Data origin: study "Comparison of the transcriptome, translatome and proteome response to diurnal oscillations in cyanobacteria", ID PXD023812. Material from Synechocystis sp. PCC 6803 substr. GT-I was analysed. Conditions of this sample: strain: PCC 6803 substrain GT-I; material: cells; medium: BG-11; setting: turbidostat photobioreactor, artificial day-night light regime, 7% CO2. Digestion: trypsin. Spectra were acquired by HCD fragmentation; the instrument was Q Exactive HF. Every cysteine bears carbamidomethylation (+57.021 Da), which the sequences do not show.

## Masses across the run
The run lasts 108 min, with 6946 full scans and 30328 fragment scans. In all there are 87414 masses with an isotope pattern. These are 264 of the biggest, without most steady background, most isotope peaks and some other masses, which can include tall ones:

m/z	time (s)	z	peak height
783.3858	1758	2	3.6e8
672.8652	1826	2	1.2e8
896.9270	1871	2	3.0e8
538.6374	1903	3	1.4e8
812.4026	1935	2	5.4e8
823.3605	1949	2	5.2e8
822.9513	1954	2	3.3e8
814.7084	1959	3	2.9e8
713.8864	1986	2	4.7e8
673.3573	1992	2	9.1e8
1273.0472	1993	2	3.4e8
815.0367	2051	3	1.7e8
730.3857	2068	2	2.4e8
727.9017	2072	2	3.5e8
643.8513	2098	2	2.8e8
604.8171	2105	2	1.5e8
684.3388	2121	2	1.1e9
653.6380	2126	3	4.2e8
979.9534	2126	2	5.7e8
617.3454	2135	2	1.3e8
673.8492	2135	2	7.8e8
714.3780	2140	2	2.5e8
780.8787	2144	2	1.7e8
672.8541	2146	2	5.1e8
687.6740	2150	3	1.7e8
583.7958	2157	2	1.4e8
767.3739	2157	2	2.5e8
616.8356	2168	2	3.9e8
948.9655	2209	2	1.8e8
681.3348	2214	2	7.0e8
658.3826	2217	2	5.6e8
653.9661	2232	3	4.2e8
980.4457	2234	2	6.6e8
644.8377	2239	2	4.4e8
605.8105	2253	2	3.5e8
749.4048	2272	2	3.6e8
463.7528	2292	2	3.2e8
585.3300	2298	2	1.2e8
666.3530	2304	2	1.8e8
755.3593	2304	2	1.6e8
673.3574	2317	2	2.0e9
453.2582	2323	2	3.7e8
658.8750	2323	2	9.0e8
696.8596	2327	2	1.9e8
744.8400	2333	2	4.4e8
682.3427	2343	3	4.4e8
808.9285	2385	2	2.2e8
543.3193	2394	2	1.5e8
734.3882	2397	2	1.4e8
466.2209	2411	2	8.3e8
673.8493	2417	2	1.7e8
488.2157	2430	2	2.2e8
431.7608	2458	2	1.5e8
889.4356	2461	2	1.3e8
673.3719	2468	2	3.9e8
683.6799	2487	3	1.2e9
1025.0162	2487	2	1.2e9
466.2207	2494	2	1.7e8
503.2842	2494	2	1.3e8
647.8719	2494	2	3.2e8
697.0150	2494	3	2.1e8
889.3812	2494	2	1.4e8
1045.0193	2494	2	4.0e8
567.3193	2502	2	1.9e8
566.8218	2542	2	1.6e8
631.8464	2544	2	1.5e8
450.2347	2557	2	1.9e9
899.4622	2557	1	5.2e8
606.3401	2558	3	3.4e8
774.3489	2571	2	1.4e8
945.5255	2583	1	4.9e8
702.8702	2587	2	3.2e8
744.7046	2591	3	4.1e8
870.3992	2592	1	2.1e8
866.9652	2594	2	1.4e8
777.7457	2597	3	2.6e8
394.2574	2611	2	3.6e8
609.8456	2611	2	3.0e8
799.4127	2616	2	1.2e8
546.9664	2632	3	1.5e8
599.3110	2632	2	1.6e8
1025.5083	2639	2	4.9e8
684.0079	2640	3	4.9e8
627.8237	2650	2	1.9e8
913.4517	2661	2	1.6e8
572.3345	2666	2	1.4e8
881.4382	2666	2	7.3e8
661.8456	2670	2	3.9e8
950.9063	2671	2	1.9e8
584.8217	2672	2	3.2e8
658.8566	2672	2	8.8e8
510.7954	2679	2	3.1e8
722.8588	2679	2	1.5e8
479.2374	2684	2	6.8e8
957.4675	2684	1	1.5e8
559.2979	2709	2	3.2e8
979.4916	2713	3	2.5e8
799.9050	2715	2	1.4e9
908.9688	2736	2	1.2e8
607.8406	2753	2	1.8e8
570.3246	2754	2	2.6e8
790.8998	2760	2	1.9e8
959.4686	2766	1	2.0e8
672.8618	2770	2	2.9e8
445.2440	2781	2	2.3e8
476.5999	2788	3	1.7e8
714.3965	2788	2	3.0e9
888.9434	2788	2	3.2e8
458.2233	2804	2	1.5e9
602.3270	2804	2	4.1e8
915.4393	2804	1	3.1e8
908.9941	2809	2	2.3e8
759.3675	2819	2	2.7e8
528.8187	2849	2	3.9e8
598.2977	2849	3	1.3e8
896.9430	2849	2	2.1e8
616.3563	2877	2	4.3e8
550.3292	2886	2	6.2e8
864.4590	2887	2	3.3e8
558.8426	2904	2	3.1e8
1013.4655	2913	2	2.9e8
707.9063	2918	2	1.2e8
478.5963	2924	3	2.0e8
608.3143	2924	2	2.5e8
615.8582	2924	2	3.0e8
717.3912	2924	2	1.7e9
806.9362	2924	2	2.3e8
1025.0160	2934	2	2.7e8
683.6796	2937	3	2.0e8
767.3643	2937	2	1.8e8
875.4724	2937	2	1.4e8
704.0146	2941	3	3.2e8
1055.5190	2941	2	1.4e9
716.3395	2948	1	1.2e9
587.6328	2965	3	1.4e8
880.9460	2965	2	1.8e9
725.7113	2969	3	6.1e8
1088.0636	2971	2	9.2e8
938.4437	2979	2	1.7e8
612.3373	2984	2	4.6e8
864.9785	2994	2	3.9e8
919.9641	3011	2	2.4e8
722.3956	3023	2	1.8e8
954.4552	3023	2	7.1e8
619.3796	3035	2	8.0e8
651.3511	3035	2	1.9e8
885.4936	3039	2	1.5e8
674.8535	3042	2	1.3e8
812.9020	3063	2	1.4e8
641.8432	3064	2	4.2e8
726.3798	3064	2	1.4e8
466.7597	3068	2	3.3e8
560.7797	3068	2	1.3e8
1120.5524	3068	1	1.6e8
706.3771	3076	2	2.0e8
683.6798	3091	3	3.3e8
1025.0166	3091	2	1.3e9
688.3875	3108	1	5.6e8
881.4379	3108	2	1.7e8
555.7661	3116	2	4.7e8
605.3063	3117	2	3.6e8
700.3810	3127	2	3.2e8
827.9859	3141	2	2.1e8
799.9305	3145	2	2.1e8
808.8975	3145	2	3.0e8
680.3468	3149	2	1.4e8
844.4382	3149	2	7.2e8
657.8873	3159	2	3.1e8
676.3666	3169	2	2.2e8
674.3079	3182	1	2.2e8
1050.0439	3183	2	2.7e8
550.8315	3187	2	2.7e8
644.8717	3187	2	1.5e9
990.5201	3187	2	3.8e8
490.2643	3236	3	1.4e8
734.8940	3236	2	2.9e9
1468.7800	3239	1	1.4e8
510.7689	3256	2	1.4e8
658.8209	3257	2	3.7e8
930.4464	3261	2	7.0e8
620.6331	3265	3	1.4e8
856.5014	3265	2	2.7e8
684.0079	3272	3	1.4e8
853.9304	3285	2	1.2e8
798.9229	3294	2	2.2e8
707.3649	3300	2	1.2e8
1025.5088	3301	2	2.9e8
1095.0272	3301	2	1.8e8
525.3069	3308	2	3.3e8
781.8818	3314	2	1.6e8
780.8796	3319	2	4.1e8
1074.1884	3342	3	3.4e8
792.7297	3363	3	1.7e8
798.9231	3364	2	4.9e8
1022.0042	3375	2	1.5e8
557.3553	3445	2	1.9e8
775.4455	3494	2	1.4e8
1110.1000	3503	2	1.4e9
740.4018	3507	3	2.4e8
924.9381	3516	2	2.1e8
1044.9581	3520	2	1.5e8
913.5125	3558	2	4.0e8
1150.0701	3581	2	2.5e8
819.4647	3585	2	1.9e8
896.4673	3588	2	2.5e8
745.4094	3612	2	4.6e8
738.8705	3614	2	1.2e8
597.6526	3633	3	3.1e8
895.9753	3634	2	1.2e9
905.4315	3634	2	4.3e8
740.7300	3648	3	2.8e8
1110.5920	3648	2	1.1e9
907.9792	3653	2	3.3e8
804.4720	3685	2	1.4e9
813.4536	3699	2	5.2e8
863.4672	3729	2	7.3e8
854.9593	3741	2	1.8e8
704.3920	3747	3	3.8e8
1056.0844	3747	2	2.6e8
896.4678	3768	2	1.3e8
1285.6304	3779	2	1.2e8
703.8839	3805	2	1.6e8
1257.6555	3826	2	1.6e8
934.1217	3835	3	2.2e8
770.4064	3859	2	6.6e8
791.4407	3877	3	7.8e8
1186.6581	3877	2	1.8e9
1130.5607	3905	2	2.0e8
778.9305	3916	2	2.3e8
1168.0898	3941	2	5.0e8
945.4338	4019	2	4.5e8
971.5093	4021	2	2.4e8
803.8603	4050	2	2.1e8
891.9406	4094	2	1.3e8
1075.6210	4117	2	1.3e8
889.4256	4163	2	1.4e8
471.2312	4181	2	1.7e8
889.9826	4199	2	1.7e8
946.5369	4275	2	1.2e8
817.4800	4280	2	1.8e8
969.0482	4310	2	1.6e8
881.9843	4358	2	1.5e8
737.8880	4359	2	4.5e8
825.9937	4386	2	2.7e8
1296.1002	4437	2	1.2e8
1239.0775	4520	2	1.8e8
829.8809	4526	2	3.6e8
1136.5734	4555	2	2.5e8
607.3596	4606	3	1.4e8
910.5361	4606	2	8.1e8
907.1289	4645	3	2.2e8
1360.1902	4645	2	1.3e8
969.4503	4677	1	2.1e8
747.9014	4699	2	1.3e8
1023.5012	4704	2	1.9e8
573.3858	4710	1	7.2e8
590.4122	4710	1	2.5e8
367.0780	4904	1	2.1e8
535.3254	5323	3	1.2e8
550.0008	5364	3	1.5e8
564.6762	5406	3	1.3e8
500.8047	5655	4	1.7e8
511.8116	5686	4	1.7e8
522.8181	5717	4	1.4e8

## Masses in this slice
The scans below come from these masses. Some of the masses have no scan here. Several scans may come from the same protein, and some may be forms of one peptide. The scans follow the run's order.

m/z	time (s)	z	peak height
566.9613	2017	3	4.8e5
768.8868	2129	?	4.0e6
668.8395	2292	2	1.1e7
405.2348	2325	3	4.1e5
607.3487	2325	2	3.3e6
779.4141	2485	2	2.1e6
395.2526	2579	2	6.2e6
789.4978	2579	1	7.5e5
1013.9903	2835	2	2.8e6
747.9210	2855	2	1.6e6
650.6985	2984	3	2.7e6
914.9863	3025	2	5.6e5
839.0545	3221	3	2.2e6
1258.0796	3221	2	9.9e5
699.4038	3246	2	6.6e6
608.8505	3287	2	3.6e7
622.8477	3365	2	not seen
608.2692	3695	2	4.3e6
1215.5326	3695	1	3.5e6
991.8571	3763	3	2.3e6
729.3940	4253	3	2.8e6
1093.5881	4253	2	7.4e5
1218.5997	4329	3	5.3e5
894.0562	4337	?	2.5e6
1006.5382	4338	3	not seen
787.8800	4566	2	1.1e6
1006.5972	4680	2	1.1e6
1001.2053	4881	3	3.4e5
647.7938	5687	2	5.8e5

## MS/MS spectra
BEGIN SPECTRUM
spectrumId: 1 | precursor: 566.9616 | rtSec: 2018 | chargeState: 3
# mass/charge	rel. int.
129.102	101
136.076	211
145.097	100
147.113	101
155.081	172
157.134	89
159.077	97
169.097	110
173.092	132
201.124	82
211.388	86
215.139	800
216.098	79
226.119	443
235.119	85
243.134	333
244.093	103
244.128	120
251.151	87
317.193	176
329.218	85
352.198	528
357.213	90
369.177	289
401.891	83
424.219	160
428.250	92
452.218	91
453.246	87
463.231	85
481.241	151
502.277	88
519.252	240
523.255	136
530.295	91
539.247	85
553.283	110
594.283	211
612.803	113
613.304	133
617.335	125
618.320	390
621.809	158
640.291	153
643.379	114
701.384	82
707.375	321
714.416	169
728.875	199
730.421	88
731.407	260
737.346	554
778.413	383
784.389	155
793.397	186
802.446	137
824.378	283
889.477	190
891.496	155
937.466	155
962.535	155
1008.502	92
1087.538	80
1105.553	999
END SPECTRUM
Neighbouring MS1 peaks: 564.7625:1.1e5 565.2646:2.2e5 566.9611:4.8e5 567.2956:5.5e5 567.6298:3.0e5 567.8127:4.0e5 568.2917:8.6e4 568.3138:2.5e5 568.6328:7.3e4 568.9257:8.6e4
ID: LETLHPALSPTDNYK
Certainty: 0.99
Lower-ranked matches: nothing close
Peak labels:
m/z 147.113: y1
m/z 424.219: y3
m/z 539.247: y4
m/z 640.291: y5
m/z 737.346: y6
m/z 369.177: y6²⁺
m/z 824.378: y7
m/z 937.466: y8
m/z 1008.502: y9
m/z 1105.553: y10
m/z 553.283: y10²⁺
m/z 621.809: y11²⁺
m/z 728.875: y13²⁺
m/z 793.397: y14²⁺
m/z 243.134: b2
m/z 962.535: b9
m/z 530.295: b10²⁺
m/z 129.102: y1-H2O
m/z 1087.538: y10-H2O
m/z 612.803: y11-H2O²⁺
m/z 784.389: y14-H2O²⁺
m/z 215.139: a2
m/z 169.097: internal PA
m/z 201.124: internal LS
m/z 235.119: internal HP
m/z 251.151: internal LH
m/z 352.198: internal TLH
m/z 481.241: internal ETLH
m/z 136.076: imm Y
m/z 613.304: y11-H2O²⁺ iso1

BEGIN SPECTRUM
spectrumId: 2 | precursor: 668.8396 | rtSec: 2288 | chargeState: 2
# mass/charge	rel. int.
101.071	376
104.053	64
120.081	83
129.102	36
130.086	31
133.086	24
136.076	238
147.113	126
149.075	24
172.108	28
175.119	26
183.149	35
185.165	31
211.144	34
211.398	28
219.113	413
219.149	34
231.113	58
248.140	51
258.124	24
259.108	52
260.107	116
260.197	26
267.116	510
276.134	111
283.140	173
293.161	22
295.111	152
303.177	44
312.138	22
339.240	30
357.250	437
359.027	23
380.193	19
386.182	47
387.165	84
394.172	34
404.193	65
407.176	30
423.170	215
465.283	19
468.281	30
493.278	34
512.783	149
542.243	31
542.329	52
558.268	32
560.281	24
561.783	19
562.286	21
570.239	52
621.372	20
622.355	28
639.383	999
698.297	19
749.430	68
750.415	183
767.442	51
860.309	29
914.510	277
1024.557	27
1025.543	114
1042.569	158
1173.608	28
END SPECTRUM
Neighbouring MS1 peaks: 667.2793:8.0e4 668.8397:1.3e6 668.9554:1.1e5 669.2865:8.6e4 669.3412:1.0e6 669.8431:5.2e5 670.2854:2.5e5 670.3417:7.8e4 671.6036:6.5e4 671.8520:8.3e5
ID: YMQFQPGQPLK
Certainty: 0.99
Lower-ranked matches: nothing close
Peak labels:
m/z 147.113: y1
m/z 260.197: y2
m/z 357.250: y3
m/z 542.329: y5
m/z 639.383: y6
m/z 767.442: y7
m/z 914.510: y8
m/z 1042.569: y9
m/z 1173.608: y10
m/z 295.111: b2
m/z 423.170: b3
m/z 570.239: b4
m/z 698.297: b5
m/z 129.102: y1-H2O
m/z 130.086: y1-NH3
m/z 339.240: y3-H2O
m/z 468.281: y4-NH3
m/z 622.355: y6-NH3
m/z 750.415: y7-NH3
m/z 1025.543: y9-NH3
m/z 267.116: a2
m/z 542.243: a4
m/z 183.149: internal PL-CO
m/z 211.144: internal PL
m/z 248.140: internal QF-CO
m/z 260.107: internal MQ
m/z 276.134: internal QF
m/z 283.140: internal QPG
m/z 380.193: internal PGQP
m/z 404.193: internal QFQ
m/z 407.176: internal MQF
m/z 493.278: internal PGQPL
m/z 101.071: imm Q
m/z 104.053: imm M
m/z 120.081: imm F
m/z 136.076: imm Y

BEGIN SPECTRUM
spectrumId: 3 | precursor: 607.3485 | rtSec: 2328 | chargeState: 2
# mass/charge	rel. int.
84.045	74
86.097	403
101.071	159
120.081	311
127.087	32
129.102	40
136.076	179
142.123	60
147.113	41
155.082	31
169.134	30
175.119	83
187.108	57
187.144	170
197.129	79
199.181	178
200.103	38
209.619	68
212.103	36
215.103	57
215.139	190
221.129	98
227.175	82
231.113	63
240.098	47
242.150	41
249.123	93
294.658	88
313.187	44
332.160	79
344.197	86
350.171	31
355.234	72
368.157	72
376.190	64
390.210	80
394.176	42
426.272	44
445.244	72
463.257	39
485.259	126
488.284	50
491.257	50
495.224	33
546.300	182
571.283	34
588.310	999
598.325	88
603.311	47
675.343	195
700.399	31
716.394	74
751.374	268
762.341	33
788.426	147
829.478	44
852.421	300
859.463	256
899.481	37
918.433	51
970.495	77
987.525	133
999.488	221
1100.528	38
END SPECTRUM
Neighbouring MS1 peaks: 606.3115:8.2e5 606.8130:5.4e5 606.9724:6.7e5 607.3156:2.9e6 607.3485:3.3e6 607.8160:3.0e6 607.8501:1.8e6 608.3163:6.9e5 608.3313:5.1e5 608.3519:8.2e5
ID: LLQALEGVSQR
Certainty: 0.99
Lower-ranked matches: nothing close
Peak labels:
m/z 175.119: y1
m/z 390.210: y3
m/z 546.300: y5
m/z 675.343: y6
m/z 788.426: y7
m/z 859.463: y8
m/z 987.525: y9
m/z 227.175: b2
m/z 355.234: b3
m/z 426.272: b4
m/z 970.495: y9-NH3
m/z 485.259: y9-H2O²⁺
m/z 199.181: a2
m/z 313.187: internal LQA
m/z 84.045: imm E-H2O
m/z 86.097: imm L/I
m/z 101.071: imm Q
Looks chimeric with: LTFTYPASTGR, charge 2, m/z 607.31; its peaks: b2 215.139, b4 463.257, y5 491.257, y6 588.310, y7 751.374, y8 852.421, y9 999.488

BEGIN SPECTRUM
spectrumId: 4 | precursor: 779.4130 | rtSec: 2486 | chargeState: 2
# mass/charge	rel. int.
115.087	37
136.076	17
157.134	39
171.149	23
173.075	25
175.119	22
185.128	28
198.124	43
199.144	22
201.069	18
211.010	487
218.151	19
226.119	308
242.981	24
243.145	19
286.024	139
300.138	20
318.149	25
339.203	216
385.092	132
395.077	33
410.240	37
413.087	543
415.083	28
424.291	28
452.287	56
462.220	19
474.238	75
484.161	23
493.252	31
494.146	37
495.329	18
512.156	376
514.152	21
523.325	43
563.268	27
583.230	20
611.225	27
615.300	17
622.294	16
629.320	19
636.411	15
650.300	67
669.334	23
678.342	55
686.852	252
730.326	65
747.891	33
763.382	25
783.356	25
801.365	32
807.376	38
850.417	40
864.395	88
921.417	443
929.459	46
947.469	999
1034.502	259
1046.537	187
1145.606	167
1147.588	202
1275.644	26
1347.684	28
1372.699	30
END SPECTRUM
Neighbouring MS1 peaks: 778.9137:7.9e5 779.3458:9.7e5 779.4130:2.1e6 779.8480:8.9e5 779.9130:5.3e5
ID: LAPQLLGGGQEGNFR picked at isotope +1
Certainty: 0.99
Lower-ranked matches: nothing close
Peak labels:
m/z 175.119: y1
m/z 493.252: y4
m/z 622.294: y5
m/z 807.376: y7
m/z 864.395: y8
m/z 921.417: y9
m/z 1034.502: y10
m/z 1147.588: y11
m/z 1275.644: y12
m/z 1372.699: y13
m/z 686.852: y13²⁺
m/z 185.128: b2
m/z 410.240: b4
m/z 523.325: b5
m/z 636.411: b6
m/z 629.320: y12-H2O²⁺
m/z 678.342: y13-NH3²⁺
m/z 157.134: a2
m/z 495.329: a5
m/z 339.203: internal PQL
m/z 452.287: internal PQLL

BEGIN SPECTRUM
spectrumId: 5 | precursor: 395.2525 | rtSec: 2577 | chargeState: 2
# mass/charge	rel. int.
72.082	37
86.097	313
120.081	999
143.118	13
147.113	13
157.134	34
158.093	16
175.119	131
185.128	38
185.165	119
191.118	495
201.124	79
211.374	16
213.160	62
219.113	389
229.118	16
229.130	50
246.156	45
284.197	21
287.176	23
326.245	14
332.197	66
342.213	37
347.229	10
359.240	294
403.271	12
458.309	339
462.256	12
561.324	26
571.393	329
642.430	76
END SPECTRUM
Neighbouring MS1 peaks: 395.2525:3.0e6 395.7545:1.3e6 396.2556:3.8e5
ID: FALVIAR
Certainty: 0.99
Lower-ranked matches: nothing close
Peak labels:
m/z 175.119: y1
m/z 246.156: y2
m/z 359.240: y3
m/z 458.309: y4
m/z 571.393: y5
m/z 642.430: y6
m/z 219.113: b2
m/z 332.197: b3
m/z 158.093: y1-NH3
m/z 229.130: y2-NH3
m/z 342.213: y3-NH3
m/z 191.118: a2
m/z 157.134: internal AL-CO
m/z 185.128: internal AL
m/z 185.165: internal LV-CO
m/z 213.160: internal LV
m/z 284.197: internal ALV
m/z 326.245: internal LVI
m/z 72.082: imm V
m/z 86.097: imm L/I
m/z 120.081: imm F

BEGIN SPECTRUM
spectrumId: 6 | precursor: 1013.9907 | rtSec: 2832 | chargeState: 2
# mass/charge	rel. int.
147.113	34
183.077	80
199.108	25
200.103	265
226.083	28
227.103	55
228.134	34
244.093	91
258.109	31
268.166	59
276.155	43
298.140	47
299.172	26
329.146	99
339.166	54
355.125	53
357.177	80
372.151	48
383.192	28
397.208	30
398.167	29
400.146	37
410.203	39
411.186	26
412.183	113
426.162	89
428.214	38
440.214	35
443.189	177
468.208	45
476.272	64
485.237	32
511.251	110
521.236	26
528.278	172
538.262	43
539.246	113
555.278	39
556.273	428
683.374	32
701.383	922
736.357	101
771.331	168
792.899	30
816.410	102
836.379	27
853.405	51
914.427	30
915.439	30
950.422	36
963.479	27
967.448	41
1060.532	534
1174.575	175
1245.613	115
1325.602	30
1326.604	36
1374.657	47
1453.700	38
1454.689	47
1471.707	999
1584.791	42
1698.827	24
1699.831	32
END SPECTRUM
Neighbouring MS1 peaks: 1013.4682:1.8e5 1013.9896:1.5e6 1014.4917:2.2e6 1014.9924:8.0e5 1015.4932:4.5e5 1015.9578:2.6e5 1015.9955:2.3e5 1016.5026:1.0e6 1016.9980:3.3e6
ID: AQENLPEANPFDPQSLEK
Certainty: 0.99
Lower-ranked matches: nothing close
Peak labels:
m/z 147.113: y1
m/z 276.155: y2
m/z 476.272: y4
m/z 701.383: y6
m/z 816.410: y7
m/z 963.479: y8
m/z 1060.532: y9
m/z 1174.575: y10
m/z 1245.613: y11
m/z 1374.657: y12
m/z 1471.707: y13
m/z 736.357: y13²⁺
m/z 1584.791: y14
m/z 792.899: y14²⁺
m/z 1698.827: y15
m/z 200.103: b2
m/z 329.146: b3
m/z 443.189: b4
m/z 556.273: b5
m/z 853.405: b8
m/z 967.448: b9
m/z 1326.604: b12
m/z 683.374: y6-H2O
m/z 1453.700: y13-H2O
m/z 1454.689: y13-NH3
m/z 183.077: b2-NH3
m/z 426.162: b4-NH3
m/z 538.262: b5-H2O
m/z 539.246: b5-NH3
m/z 836.379: b8-NH3
m/z 950.422: b9-NH3
m/z 528.278: a5
m/z 199.108: internal PE-CO
m/z 226.083: internal EN-H2O
m/z 227.103: internal PE
m/z 228.134: internal NL
m/z 244.093: internal EN
m/z 258.109: internal QE
m/z 298.140: internal PEA
m/z 339.166: internal ENL-H2O
m/z 357.177: internal ENL
m/z 372.151: internal QEN
m/z 412.183: internal PEAN
m/z 485.237: internal QENL
m/z 555.278: internal PQSLE
m/z 1699.831: y15 iso1

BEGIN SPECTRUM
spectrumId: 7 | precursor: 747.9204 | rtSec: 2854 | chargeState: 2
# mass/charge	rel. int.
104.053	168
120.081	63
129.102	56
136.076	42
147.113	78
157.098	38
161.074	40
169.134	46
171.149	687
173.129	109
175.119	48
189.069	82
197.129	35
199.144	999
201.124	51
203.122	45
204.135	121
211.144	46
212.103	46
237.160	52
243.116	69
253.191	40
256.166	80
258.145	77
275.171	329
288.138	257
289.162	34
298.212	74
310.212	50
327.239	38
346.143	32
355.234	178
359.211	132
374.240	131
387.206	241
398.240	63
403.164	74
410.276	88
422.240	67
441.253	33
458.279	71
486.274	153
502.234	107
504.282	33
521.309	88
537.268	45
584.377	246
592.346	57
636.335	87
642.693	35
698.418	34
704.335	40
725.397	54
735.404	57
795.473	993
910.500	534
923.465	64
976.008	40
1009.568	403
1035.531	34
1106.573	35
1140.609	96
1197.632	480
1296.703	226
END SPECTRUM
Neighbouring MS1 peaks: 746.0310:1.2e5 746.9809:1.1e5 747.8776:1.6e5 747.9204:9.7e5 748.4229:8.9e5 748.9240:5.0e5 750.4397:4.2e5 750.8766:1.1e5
ID: VVVGMVDPNPLVAGK
Certainty: 0.99
Lower-ranked matches: nothing close
Peak labels:
m/z 147.113: y1
m/z 204.135: y2
m/z 275.171: y3
m/z 374.240: y4
m/z 584.377: y6
m/z 698.418: y7
m/z 795.473: y8
m/z 398.240: y8²⁺
m/z 910.500: y9
m/z 1009.568: y10
m/z 1140.609: y11
m/z 1197.632: y12
m/z 1296.703: y13
m/z 199.144: b2
m/z 298.212: b3
m/z 355.234: b4
m/z 486.274: b5
m/z 129.102: y1-H2O
m/z 258.145: y3-NH3
m/z 171.149: a2
m/z 327.239: a4
m/z 458.279: a5
m/z 157.098: internal VG
m/z 161.074: internal GM-CO
m/z 189.069: internal GM
m/z 211.144: internal PL
m/z 212.103: internal PN
m/z 256.166: internal VVG
m/z 288.138: internal VGM
m/z 310.212: internal PLV
m/z 346.143: internal MVD
m/z 387.206: internal VVGM
m/z 403.164: internal GMVD
m/z 422.240: internal PNPL
m/z 521.309: internal PNPLV
m/z 592.346: internal PNPLVA
m/z 104.053: imm M

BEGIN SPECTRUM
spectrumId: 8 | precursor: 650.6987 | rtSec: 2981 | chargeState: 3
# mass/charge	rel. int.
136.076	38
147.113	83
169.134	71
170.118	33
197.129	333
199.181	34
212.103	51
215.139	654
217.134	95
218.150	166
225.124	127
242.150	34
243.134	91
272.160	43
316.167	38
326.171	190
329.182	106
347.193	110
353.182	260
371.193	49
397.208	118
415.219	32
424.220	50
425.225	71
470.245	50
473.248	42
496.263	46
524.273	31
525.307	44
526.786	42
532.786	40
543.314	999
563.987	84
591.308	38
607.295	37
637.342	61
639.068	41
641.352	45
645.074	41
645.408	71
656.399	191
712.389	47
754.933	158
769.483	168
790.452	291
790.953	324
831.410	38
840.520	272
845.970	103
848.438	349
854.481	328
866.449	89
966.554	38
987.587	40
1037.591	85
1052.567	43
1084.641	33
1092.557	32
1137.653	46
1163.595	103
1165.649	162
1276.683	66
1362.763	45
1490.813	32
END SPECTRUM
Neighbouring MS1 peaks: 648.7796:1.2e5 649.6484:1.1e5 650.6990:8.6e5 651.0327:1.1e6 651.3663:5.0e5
ID: EIQAGRPNPFALIPVEAK
Certainty: 0.99
Lower-ranked matches: nothing close
Peak labels:
m/z 147.113: y1
m/z 218.150: y2
m/z 347.193: y3
m/z 543.314: y5
m/z 272.160: y5²⁺
m/z 656.399: y6
m/z 769.483: y7
m/z 840.520: y8
m/z 987.587: y9
m/z 1084.641: y10
m/z 754.933: y14²⁺
m/z 790.452: y15²⁺
m/z 854.481: y16²⁺
m/z 243.134: b2
m/z 371.193: b3
m/z 866.449: b8
m/z 591.308: b11²⁺
m/z 329.182: y3-H2O
m/z 525.307: y5-H2O
m/z 845.970: y16-NH3²⁺
m/z 225.124: b2-H2O
m/z 353.182: b3-H2O
m/z 424.220: b4-H2O
m/z 637.342: b6-H2O
m/z 848.438: b8-H2O
m/z 473.248: b9-H2O²⁺
m/z 1092.557: b10-H2O
m/z 1163.595: b11-H2O
m/z 1276.683: b12-H2O
m/z 215.139: a2
m/z 169.134: internal PV-CO
m/z 197.129: internal PV
m/z 212.103: internal PN
m/z 242.150: internal IQ
m/z 316.167: internal PFA
m/z 326.171: internal PVE
m/z 397.208: internal PVEA
m/z 425.225: internal GRPN
m/z 790.953: y15²⁺ iso1

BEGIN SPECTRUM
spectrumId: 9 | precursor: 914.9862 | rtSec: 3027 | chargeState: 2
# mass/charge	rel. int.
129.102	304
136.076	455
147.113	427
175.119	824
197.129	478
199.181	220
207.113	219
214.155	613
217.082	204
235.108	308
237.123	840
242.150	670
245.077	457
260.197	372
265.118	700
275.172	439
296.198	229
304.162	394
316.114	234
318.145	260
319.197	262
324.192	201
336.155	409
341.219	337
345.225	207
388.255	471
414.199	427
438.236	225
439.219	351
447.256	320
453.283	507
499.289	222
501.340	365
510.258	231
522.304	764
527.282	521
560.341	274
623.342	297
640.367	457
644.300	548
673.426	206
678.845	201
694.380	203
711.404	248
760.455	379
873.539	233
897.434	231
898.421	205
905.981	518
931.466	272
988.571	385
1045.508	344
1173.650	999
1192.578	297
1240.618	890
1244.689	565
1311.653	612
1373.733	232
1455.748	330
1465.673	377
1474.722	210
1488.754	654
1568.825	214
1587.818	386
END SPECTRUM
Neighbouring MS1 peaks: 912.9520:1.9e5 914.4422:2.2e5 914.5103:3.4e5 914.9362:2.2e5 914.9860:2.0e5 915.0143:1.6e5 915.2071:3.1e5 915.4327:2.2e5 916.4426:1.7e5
ID: QLVDEAGQDLSLLQTAK
Certainty: 0.99
Lower-ranked matches: nothing close
Peak labels:
m/z 147.113: y1
m/z 319.197: y3
m/z 447.256: y4
m/z 560.341: y5
m/z 673.426: y6
m/z 760.455: y7
m/z 873.539: y8
m/z 988.571: y9
m/z 1173.650: y11
m/z 1244.689: y12
m/z 1373.733: y13
m/z 1488.754: y14
m/z 1587.818: y15
m/z 242.150: b2
m/z 341.219: b3
m/z 129.102: y1-H2O
m/z 324.192: b3-NH3
m/z 438.236: b4-H2O
m/z 439.219: b4-NH3
m/z 214.155: a2
m/z 905.981: prec-H2O²⁺
m/z 316.114: internal DEA
m/z 414.199: internal GQDL

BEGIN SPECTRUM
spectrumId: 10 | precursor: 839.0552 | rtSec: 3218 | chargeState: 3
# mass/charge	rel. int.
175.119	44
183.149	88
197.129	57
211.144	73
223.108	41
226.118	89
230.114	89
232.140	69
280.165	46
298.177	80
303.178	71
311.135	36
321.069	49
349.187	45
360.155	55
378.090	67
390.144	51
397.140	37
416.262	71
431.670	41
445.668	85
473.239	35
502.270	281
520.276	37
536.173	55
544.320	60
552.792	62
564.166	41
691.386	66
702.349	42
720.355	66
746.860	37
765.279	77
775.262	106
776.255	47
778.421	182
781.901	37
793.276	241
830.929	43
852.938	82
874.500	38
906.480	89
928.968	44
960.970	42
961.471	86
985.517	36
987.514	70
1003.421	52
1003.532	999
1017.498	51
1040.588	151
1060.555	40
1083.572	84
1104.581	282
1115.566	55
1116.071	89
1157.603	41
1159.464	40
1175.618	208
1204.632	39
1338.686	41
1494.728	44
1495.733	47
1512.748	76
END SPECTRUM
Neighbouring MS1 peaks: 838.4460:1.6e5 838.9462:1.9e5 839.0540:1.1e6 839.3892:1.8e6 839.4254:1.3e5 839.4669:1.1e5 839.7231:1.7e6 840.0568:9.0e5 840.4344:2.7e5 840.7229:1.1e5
ID: TQCCGWPISSYATPQSFQLAGR
Certainty: 0.99
Lower-ranked matches: nothing close
Peak labels:
m/z 175.119: y1
m/z 232.140: y2
m/z 303.178: y3
m/z 416.262: y4
m/z 544.320: y5
m/z 691.386: y6
m/z 778.421: y7
m/z 906.480: y8
m/z 1003.532: y9
m/z 502.270: y9²⁺
m/z 1104.581: y10
m/z 552.792: y10²⁺
m/z 1175.618: y11
m/z 1338.686: y12
m/z 1512.748: y14
m/z 230.114: b2
m/z 390.144: b3
m/z 793.276: b6
m/z 1003.421: b8
m/z 985.517: y9-H2O
m/z 1157.603: y11-H2O
m/z 1494.728: y14-H2O
m/z 852.938: y16-H2O²⁺
m/z 775.262: b6-H2O
m/z 776.255: b6-NH3
m/z 1159.464: b10-H2O
m/z 765.279: a6
m/z 183.149: internal PI-CO
m/z 211.144: internal PI
m/z 226.118: internal PQ
m/z 280.165: internal PIS-H2O
m/z 298.177: internal PIS
m/z 321.069: internal CC
m/z 378.090: internal CCG
m/z 564.166: internal CCGW
m/z 1495.733: y14-H2O iso1

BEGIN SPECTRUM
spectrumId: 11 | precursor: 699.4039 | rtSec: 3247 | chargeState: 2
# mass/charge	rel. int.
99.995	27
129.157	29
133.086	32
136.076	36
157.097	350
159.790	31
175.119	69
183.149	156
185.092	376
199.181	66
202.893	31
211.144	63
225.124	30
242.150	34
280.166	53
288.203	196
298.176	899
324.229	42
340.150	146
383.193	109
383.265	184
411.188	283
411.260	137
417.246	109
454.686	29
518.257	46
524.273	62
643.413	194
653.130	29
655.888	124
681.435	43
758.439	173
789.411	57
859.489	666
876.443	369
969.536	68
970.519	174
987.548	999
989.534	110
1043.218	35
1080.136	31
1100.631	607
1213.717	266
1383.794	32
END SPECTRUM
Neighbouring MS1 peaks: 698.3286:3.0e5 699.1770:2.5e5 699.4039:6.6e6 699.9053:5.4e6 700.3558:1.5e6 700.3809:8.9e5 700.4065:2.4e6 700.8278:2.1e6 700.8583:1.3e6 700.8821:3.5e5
ID: SPLLQTDLIELR
Certainty: 0.99
Lower-ranked matches: nothing close
Peak labels:
m/z 175.119: y1
m/z 288.203: y2
m/z 417.246: y3
m/z 643.413: y5
m/z 758.439: y6
m/z 859.489: y7
m/z 987.548: y8
m/z 1100.631: y9
m/z 1213.717: y10
m/z 655.888: y11²⁺
m/z 185.092: b2
m/z 298.176: b3
m/z 411.260: b4
m/z 969.536: y8-H2O
m/z 970.519: y8-NH3
m/z 280.166: b3-H2O
m/z 157.097: a2
m/z 383.265: a4
m/z 183.149: internal PL-CO
m/z 211.144: internal PL
m/z 242.150: internal LQ
m/z 324.229: internal PLL

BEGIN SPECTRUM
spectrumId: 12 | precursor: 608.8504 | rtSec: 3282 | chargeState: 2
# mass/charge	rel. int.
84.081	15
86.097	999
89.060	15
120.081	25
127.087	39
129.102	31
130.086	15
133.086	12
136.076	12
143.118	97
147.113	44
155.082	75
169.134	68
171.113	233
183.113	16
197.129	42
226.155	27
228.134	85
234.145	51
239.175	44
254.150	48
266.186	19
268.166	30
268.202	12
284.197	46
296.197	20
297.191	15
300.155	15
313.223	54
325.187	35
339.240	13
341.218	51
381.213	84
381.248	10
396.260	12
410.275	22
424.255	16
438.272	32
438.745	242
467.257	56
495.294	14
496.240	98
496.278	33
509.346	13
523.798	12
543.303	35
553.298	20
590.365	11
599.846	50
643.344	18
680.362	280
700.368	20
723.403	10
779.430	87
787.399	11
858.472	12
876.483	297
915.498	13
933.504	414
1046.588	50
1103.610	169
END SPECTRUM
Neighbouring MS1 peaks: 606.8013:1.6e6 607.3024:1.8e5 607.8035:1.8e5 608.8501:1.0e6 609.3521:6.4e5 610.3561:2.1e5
ID: IGLGPVALDFSK
Certainty: 0.99
Lower-ranked matches: nothing close
Peak labels:
m/z 147.113: y1
m/z 234.145: y2
m/z 381.213: y3
m/z 496.240: y4
m/z 680.362: y6
m/z 779.430: y7
m/z 876.483: y8
m/z 438.745: y8²⁺
m/z 933.504: y9
m/z 467.257: y9²⁺
m/z 1046.588: y10
m/z 523.798: y10²⁺
m/z 1103.610: y11
m/z 171.113: b2
m/z 284.197: b3
m/z 341.218: b4
m/z 438.272: b5
m/z 129.102: y1-H2O
m/z 130.086: y1-NH3
m/z 858.472: y8-H2O
m/z 915.498: y9-H2O
m/z 543.303: y11-H2O²⁺
m/z 266.186: b3-H2O
m/z 590.365: b7-H2O
m/z 143.118: a2
m/z 313.223: a4
m/z 410.275: a5
m/z 599.846: prec-H2O²⁺
m/z 127.087: internal GP-CO
m/z 155.082: internal GP
m/z 169.134: internal PV-CO
m/z 197.129: internal PV
m/z 228.134: internal GLG
m/z 254.150: internal GPV
m/z 268.166: internal LGP
m/z 300.155: internal ALD
m/z 325.187: internal GLGP
m/z 381.248: internal PVAL
m/z 496.278: internal PVALD
m/z 643.344: internal PVALDF
m/z 84.081: imm K-NH3
m/z 86.097: imm L/I
m/z 120.081: imm F

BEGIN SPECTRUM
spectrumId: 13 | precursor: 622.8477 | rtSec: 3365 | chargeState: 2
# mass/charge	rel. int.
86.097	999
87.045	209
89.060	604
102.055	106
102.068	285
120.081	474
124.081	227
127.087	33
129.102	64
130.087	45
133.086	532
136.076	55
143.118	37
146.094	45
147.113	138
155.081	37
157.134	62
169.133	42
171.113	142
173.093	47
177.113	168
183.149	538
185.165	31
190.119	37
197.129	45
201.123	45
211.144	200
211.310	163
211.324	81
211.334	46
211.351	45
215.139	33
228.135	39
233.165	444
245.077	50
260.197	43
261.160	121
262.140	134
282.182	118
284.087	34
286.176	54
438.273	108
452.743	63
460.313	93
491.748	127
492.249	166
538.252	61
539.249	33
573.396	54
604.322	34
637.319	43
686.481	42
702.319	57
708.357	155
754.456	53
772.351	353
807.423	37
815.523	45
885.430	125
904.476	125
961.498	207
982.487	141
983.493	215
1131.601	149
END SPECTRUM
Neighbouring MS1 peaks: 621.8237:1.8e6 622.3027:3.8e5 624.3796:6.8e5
Compared with scan 12, the neutral mass is about 27.99 Da heavier. Recurring here: scan 12's b2, b5 and y1. Shifted by that mass, divided by the ion's charge: scan 12's y2 to 262.140, y6 to 708.357, y7 to 807.423, y8 to 904.476, y8²⁺ to 452.743.
ID: IGLGPVALDFS(+27.99)K
Certainty: 0.90
Lower-ranked matches: nothing close
Peak labels:
m/z 147.113: y1
m/z 262.140: y2
m/z 637.319: y5
m/z 708.357: y6
m/z 807.423: y7
m/z 904.476: y8
m/z 452.743: y8²⁺
m/z 961.498: y9
m/z 1131.601: y11
m/z 171.113: b2
m/z 438.273: b5
m/z 129.102: y1-H2O
m/z 130.087: y1-NH3
m/z 143.118: a2
m/z 228.135: internal GLG
m/z 86.097: imm L/I
m/z 120.081: imm F

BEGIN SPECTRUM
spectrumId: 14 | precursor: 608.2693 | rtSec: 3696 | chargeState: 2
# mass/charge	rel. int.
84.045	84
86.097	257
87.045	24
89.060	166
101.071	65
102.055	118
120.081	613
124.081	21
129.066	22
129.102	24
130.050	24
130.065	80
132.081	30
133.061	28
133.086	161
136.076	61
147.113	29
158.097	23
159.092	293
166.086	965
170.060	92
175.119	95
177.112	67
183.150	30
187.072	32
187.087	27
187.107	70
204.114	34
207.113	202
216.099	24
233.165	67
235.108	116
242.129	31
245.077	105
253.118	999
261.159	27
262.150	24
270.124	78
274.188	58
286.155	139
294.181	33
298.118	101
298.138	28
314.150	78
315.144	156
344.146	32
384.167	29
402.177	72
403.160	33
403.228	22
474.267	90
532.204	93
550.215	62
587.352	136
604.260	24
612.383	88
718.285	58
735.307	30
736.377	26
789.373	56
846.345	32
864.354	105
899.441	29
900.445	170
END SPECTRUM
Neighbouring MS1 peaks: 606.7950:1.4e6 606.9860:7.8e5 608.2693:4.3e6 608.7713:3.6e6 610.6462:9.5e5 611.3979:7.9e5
ID: WQSFADEVSF
Certainty: 0.99
Lower-ranked matches: nothing close
Peak labels:
m/z 166.086: y1
m/z 253.118: y2
m/z 315.144: b2
m/z 402.177: b3
m/z 735.307: b6
m/z 864.354: b7
m/z 235.108: y2-H2O
m/z 298.118: b2-NH3
m/z 384.167: b3-H2O
m/z 718.285: b6-NH3
m/z 846.345: b7-H2O
m/z 187.072: internal AD
m/z 187.107: internal VS
m/z 216.099: internal QS
m/z 245.077: internal DE
m/z 344.146: internal DEV
m/z 84.045: imm E-H2O
m/z 101.071: imm Q
m/z 102.055: imm E
m/z 120.081: imm F
m/z 159.092: imm W

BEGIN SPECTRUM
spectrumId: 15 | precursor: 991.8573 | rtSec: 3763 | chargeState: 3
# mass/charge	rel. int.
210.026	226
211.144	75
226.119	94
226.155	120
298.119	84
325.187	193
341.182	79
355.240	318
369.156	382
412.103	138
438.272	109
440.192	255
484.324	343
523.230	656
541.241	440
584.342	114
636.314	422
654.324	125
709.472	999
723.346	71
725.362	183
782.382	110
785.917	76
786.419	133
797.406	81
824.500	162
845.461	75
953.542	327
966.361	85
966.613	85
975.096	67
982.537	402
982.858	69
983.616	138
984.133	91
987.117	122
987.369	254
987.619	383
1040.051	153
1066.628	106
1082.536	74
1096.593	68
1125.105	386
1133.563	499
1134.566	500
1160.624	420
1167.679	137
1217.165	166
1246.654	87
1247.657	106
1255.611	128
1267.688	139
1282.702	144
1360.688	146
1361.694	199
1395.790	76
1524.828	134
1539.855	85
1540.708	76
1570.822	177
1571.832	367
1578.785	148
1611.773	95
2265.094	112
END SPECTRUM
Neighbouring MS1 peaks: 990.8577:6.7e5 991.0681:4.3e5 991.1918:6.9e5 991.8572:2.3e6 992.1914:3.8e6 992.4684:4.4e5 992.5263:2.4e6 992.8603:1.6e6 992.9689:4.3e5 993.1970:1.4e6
ID: (-17.03)-QWAATLAGLDPDKVELDTIEDPKPLVR
Certainty: 0.99
Lower-ranked matches: nothing close
Peak labels:
m/z 484.324: y4
m/z 709.472: y6
m/z 355.240: y6²⁺
m/z 824.500: y7
m/z 953.542: y8
m/z 1066.628: y9
m/z 1167.679: y10
m/z 584.342: y10²⁺
m/z 1282.702: y11
m/z 1395.790: y12
m/z 1524.828: y13
m/z 982.537: y17²⁺
m/z 1040.051: y18²⁺
m/z 1096.593: y19²⁺
m/z 1125.105: y20²⁺
m/z 1160.624: y21²⁺
m/z 1217.165: y22²⁺
m/z 1267.688: y23²⁺
m/z 298.119: b2
m/z 369.156: b3
m/z 440.192: b4
m/z 541.241: b5
m/z 654.324: b6
m/z 725.362: b7
m/z 782.382: b8
m/z 1578.785: b15
m/z 2265.094: b21
m/z 523.230: b5-H2O
m/z 636.314: b6-H2O
m/z 211.144: internal PL
m/z 226.155: internal PK
m/z 341.182: internal PDK

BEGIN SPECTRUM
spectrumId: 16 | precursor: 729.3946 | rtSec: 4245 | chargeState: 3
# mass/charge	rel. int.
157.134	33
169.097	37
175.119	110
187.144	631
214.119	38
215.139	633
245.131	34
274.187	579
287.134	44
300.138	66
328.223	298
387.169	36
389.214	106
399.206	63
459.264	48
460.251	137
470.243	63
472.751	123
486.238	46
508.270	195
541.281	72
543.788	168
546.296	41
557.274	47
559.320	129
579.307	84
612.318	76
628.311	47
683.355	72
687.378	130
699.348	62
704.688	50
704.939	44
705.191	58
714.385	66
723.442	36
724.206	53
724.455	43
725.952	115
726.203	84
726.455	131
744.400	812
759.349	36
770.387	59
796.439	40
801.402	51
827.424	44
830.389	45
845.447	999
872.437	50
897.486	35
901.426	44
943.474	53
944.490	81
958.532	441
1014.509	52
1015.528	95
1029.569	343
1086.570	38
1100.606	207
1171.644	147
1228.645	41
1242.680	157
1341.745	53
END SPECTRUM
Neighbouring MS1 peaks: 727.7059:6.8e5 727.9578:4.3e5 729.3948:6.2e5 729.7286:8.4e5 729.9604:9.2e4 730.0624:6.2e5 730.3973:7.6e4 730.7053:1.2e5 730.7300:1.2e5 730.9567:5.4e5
ID: TLLMSPAMVAAAAITGQVADVR
Certainty: 0.99
Lower-ranked matches: nothing close
Peak labels:
m/z 175.119: y1
m/z 274.187: y2
m/z 389.214: y3
m/z 460.251: y4
m/z 559.320: y5
m/z 687.378: y6
m/z 744.400: y7
m/z 845.447: y8
m/z 958.532: y9
m/z 1029.569: y10
m/z 1100.606: y11
m/z 1171.644: y12
m/z 1242.680: y13
m/z 215.139: b2
m/z 328.223: b3
m/z 459.264: b4
m/z 546.296: b5
m/z 714.385: b7
m/z 944.490: b9
m/z 1015.528: b10
m/z 1086.570: b11
m/z 1228.645: b13
m/z 187.144: a2
m/z 169.097: internal PA
m/z 214.119: internal AAA
m/z 245.131: internal LM
m/z 287.134: internal TGQ
m/z 300.138: internal PAM
m/z 387.169: internal MSPA
m/z 399.206: internal PAMV
m/z 470.243: internal PAMVA
m/z 541.281: internal PAMVAA

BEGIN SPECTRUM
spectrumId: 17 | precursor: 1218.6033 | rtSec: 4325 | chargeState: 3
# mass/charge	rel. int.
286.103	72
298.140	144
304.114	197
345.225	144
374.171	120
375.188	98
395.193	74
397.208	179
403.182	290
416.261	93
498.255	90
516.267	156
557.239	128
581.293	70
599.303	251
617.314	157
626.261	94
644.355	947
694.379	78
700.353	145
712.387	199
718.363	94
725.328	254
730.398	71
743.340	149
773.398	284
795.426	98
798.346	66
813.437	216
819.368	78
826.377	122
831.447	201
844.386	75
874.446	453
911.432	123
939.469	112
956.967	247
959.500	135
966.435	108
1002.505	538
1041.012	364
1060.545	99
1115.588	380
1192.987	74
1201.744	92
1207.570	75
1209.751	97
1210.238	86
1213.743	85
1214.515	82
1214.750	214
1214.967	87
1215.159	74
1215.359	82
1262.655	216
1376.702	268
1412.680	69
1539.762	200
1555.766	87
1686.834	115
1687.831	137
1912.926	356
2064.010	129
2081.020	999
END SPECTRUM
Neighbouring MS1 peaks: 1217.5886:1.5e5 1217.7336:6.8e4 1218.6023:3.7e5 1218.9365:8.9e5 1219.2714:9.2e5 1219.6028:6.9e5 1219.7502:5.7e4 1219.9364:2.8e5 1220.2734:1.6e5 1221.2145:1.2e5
ID: STDVITLTPAEVCSVPAPEFYNFLQTEPMAGIR
Certainty: 0.99
Lower-ranked matches: nothing close
Peak labels:
m/z 345.225: y3
m/z 416.261: y4
m/z 644.355: y6
m/z 773.398: y7
m/z 874.446: y8
m/z 1002.505: y9
m/z 1115.588: y10
m/z 1262.655: y11
m/z 1376.702: y12
m/z 1539.762: y13
m/z 1686.834: y14
m/z 1912.926: y16
m/z 956.967: y16²⁺
m/z 2081.020: y18
m/z 1041.012: y18²⁺
m/z 304.114: b3
m/z 403.182: b4
m/z 516.267: b5
m/z 617.314: b6
m/z 730.398: b7
m/z 831.447: b8
m/z 286.103: b3-H2O
m/z 498.255: b5-H2O
m/z 599.303: b6-H2O
m/z 712.387: b7-H2O
m/z 813.437: b8-H2O
m/z 1555.766: b15-H2O
m/z 375.188: a4
m/z 298.140: internal PAE
m/z 374.171: internal PEF
m/z 395.193: internal PAPE
m/z 397.208: internal PAEV
m/z 557.239: internal PAEVC
m/z 798.346: internal PEFYNF
m/z 1687.831: y14 iso1

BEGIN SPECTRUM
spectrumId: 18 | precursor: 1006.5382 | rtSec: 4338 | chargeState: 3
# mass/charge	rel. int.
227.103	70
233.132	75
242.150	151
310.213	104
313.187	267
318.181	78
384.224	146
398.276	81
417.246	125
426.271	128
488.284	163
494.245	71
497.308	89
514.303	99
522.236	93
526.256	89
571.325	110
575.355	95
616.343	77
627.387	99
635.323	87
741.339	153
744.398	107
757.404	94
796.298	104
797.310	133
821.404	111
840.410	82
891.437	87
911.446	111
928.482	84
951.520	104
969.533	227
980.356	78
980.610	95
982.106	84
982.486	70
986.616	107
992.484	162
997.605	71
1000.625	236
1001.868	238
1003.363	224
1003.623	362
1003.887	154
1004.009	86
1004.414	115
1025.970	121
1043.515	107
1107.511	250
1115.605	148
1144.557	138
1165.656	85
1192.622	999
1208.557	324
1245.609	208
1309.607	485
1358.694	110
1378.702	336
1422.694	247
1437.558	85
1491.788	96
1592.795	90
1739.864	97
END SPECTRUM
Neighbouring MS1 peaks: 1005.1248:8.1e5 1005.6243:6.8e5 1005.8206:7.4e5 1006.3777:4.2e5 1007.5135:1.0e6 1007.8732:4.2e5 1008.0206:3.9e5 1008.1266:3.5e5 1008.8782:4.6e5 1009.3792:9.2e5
ID: GIAAIASQTGVPVIFGILTTDTM(+15.99)QQALER
Certainty: 0.99
Lower-ranked matches: nothing close
Peak labels:
m/z 417.246: y3
m/z 488.284: y4
m/z 616.343: y5
m/z 744.398: y6
m/z 891.437: y7
m/z 992.484: y8
m/z 1107.511: y9
m/z 1208.557: y10
m/z 1309.607: y11
m/z 1422.694: y12
m/z 1592.795: y14
m/z 1739.864: y15
m/z 242.150: b3
m/z 313.187: b4
m/z 426.271: b5
m/z 497.308: b6
m/z 969.533: b11
m/z 1165.656: b13
m/z 928.482: y8-CH4SO
m/z 1043.515: y9-CH4SO
m/z 1144.557: y10-CH4SO
m/z 1245.609: y11-CH4SO
m/z 1358.694: y12-CH4SO
m/z 951.520: b11-H2O
m/z 398.276: a5
m/z 310.213: internal PVI
m/z 318.181: internal IFG
m/z 514.303: internal PVIFG
m/z 627.387: internal PVIFGI
Looks chimeric with: M(+15.99)LGGFLWPLAAVGEYTSGK, charge 2, m/z 1007.01; its peaks: b5 522.236, b6 635.323, y7 741.339, b7 821.404, y8 840.410, y9 911.446, y10 982.486, y12 1192.622, y13 1378.702, y14 1491.788

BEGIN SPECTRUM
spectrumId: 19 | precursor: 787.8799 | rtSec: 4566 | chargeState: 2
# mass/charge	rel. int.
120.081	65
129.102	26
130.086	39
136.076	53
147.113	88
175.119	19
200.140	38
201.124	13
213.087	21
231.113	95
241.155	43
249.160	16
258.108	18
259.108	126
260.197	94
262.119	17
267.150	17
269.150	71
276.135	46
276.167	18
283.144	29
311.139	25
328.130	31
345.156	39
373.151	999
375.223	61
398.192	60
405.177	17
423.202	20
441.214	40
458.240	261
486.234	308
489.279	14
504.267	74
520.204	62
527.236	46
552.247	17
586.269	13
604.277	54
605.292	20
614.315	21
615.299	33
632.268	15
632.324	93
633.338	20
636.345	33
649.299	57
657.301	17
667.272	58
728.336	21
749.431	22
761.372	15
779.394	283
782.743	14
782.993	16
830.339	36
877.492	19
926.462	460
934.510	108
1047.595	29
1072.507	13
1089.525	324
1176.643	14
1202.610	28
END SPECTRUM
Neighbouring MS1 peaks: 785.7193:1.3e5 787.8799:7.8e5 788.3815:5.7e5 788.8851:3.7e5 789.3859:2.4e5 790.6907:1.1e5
ID: (-17.03)-QFNLYFFQEDIK
Certainty: 0.99
Lower-ranked matches: nothing close
Peak labels:
m/z 147.113: y1
m/z 260.197: y2
m/z 375.223: y3
m/z 504.267: y4
m/z 632.324: y5
m/z 779.394: y6
m/z 926.462: y7
m/z 1089.525: y8
m/z 1202.610: y9
m/z 259.108: b2
m/z 373.151: b3
m/z 486.234: b4
m/z 649.299: b5
m/z 129.102: y1-H2O
m/z 130.086: y1-NH3
m/z 614.315: y5-H2O
m/z 615.299: y5-NH3
m/z 1072.507: y8-NH3
m/z 632.268: b5-NH3
m/z 231.113: a2
m/z 345.156: a3
m/z 458.240: a4
m/z 258.108: internal QE
m/z 262.119: internal FN
m/z 276.135: internal FQ
m/z 283.144: internal YF-CO
m/z 311.139: internal YF
m/z 405.177: internal FQE
m/z 423.202: internal FFQ
m/z 520.204: internal FQED
m/z 552.247: internal FFQE
m/z 586.269: internal YFFQ
m/z 120.081: imm F
m/z 136.076: imm Y

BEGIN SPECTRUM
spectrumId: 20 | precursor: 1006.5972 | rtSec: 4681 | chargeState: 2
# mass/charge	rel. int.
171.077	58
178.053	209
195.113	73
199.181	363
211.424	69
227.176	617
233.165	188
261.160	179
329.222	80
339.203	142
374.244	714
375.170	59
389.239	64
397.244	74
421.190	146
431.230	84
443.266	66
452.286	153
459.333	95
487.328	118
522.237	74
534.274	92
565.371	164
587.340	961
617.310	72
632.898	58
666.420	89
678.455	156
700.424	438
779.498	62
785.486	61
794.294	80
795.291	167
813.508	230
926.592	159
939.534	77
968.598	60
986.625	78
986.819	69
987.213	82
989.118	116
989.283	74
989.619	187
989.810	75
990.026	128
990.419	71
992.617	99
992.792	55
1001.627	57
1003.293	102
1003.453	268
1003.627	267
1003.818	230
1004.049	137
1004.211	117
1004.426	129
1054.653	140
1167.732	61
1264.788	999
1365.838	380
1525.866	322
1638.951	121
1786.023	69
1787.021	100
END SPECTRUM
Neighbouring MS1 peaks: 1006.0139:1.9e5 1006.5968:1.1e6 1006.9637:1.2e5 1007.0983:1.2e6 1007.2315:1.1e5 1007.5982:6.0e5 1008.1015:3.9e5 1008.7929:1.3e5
ID: IIFLCTPIQLILPTLEK
Certainty: 0.99
Lower-ranked matches: nothing close
Peak labels:
m/z 389.239: y3
m/z 587.340: y5
m/z 700.424: y6
m/z 813.508: y7
m/z 926.592: y8
m/z 1054.653: y9
m/z 1167.732: y10
m/z 1264.788: y11
m/z 632.898: y11²⁺
m/z 1365.838: y12
m/z 1525.866: y13
m/z 1638.951: y14
m/z 1786.023: y15
m/z 227.176: b2
m/z 374.244: b3
m/z 487.328: b4
m/z 199.181: a2
m/z 459.333: a4
m/z 233.165: internal IF-CO
m/z 261.160: internal IF
m/z 339.203: internal PIQ
m/z 375.170: internal LCT
m/z 421.190: internal FLC
m/z 452.286: internal PIQL
m/z 522.237: internal FLCT
m/z 534.274: internal IFLC
m/z 565.371: internal PIQLI
m/z 678.455: internal PIQLIL
m/z 1787.021: y15 iso1

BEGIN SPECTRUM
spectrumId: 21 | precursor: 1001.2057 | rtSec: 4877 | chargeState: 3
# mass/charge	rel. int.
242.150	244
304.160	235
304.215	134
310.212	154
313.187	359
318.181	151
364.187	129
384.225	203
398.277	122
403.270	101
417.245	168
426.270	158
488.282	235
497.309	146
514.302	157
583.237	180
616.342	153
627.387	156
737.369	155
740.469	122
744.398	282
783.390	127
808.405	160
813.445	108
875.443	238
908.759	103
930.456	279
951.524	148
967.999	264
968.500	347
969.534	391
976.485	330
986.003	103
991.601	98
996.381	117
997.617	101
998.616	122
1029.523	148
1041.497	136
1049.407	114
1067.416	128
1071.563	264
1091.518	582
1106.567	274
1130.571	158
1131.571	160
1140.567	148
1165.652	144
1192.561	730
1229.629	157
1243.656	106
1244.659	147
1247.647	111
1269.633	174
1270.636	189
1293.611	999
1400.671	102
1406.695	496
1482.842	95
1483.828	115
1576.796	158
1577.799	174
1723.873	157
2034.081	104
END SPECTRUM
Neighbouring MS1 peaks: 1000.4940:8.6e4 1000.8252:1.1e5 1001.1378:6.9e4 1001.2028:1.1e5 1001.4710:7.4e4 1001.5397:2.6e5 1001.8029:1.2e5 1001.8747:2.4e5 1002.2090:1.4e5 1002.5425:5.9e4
Relative to scan 18, this peptide measures about 16.00 Da lighter. Recurring here: that scan's b5, b6, b11, b13, y3, y4, y5 and y6. Moved by the same mass: scan 18's y7 to 875.443, y8 to 976.485, y9 to 1091.518, y10 to 1192.561, y11 to 1293.611.
ID: GIAAIASQTGVPVIFGILTTDTMQQALER
Certainty: 0.99
Lower-ranked matches: nothing close
Peak labels:
m/z 304.160: y2
m/z 417.245: y3
m/z 488.282: y4
m/z 616.342: y5
m/z 744.398: y6
m/z 875.443: y7
m/z 976.485: y8
m/z 1091.518: y9
m/z 1192.561: y10
m/z 1293.611: y11
m/z 1406.695: y12
m/z 1576.796: y14
m/z 1723.873: y15
m/z 242.150: b3
m/z 313.187: b4
m/z 426.270: b5
m/z 497.309: b6
m/z 813.445: b9
m/z 969.534: b11
m/z 1165.652: b13
m/z 1482.842: b16
m/z 364.187: y6-NH3²⁺
m/z 951.524: b11-H2O
m/z 398.277: a5
m/z 310.212: internal PVI
m/z 318.181: internal IFG
m/z 514.302: internal PVIFG
m/z 627.387: internal PVIFGI
m/z 1577.799: y14 iso1

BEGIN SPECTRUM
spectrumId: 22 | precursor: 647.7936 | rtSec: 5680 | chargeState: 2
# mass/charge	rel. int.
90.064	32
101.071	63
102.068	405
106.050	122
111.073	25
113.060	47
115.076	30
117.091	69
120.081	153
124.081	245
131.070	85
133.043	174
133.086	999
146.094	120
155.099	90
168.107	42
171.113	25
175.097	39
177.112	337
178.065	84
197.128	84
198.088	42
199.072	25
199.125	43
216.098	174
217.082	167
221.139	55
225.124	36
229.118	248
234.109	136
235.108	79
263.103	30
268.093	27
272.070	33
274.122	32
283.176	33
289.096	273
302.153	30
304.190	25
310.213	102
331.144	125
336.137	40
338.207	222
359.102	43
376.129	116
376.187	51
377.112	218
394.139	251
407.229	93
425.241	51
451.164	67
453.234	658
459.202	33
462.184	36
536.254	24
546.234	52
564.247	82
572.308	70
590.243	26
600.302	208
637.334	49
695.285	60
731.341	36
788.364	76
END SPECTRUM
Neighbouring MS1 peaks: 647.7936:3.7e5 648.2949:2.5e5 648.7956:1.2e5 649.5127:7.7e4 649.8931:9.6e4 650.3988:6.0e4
ID: (-17.03)-QLIDFMGLCQS
Certainty: 0.99
Lower-ranked matches: nothing close
Peak labels:
m/z 106.050: y1
m/z 234.109: y2
m/z 394.139: y3
m/z 564.247: y5
m/z 695.285: y6
m/z 225.124: b2
m/z 338.207: b3
m/z 453.234: b4
m/z 600.302: b5
m/z 731.341: b6
m/z 788.364: b7
m/z 216.098: y2-H2O
m/z 217.082: y2-NH3
m/z 376.129: y3-H2O
m/z 377.112: y3-NH3
m/z 546.234: y5-H2O
m/z 197.128: a2
m/z 310.213: a3
m/z 425.241: a4
m/z 572.308: a5
m/z 302.153: internal MGL
m/z 331.144: internal GLC
m/z 336.137: internal FMG
m/z 376.187: internal IDF
m/z 451.164: internal DFMG
m/z 459.202: internal GLCQ
m/z 462.184: internal MGLC
m/z 101.071: imm Q
m/z 120.081: imm F
m/z 133.043: imm C(cam)

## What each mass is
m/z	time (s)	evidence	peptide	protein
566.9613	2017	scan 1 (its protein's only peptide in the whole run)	LETLHPALSPTDNYK	pta (rests on one peptide)
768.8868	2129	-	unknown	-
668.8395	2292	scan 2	YMQFQPGQPLK	leuC
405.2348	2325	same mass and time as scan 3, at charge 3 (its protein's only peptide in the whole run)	LLQALEGVSQR	slr0402 (rests on one peptide)
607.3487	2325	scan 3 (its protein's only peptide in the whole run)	LLQALEGVSQR	slr0402 (rests on one peptide)
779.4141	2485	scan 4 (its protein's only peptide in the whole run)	LAPQLLGGGQEGNFR picked at isotope +1	nifS (rests on one peptide)
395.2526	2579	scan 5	FALVIAR	ribH
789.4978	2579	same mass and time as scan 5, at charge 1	FALVIAR	ribH
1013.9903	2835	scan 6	AQENLPEANPFDPQSLEK	hdrB
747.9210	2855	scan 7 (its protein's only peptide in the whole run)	VVVGMVDPNPLVAGK	ribD (rests on one peptide)
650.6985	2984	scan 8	EIQAGRPNPFALIPVEAK	Sll1949 protein (P73819)
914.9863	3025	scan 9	QLVDEAGQDLSLLQTAK	tyrA
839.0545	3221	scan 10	TQCCGWPISSYATPQSFQLAGR	hdrB
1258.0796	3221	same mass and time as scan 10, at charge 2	TQCCGWPISSYATPQSFQLAGR	hdrB
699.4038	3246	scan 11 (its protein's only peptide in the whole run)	SPLLQTDLIELR	Slr1577 protein (P74610) (rests on one peptide)
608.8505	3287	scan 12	IGLGPVALDFSK	Sll0272 protein (P74394)
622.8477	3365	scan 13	IGLGPVALDFS(+27.99)K	Sll0272 protein (P74394)
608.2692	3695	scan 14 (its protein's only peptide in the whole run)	WQSFADEVSF	cpcT (rests on one peptide)
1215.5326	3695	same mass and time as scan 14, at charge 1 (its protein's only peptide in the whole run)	WQSFADEVSF	cpcT (rests on one peptide)
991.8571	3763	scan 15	(-17.03)-QWAATLAGLDPDKVELDTIEDPKPLVR	slr0021
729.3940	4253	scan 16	TLLMSPAMVAAAAITGQVADVR	leuC
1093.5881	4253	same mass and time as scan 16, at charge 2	TLLMSPAMVAAAAITGQVADVR	leuC
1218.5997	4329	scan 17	STDVITLTPAEVCSVPAPEFYNFLQTEPMAGIR	Catabolite gene activator protein (P74171)
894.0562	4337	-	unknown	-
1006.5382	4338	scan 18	GIAAIASQTGVPVIFGILTTDTM(+15.99)QQALER	ribH
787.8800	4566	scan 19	(-17.03)-QFNLYFFQEDIK	Sll0272 protein (P74394)
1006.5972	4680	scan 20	IIFLCTPIQLILPTLEK	tyrA
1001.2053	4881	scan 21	GIAAIASQTGVPVIFGILTTDTMQQALER	ribH
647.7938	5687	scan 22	(-17.03)-QLIDFMGLCQS	Slr0773 protein (Q55608)

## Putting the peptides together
- Scans 2 and 16: 2 peptides of 3-isopropylmalate dehydratase large subunit (leuC, P54384). These scans cover residues 325-335 and 443-464 of its 468 residues.
- Scans 5, 18 and 21: 2 peptides of 6,7-dimethyl-8-ribityllumazine synthase (ribH, P73527). These scans cover residues 17-23 and 105-133 of its 164 residues.
- Scans 6 and 10: 2 peptides of Heterodisulfide reductase subunit B (hdrB, Q55771). These scans cover residues 167-184 and 200-221 of its 301 residues.
- Scans 9 and 20: 2 peptides of Prephenate dehydrogenase (tyrA, P73906). These scans cover residues 43-76 of its 279 residues.
- Scans 12, 13 and 19: 2 peptides of Sll0272 protein (sll0272, P74394). These scans cover residues 57-68 and 97-108 of its 157 residues.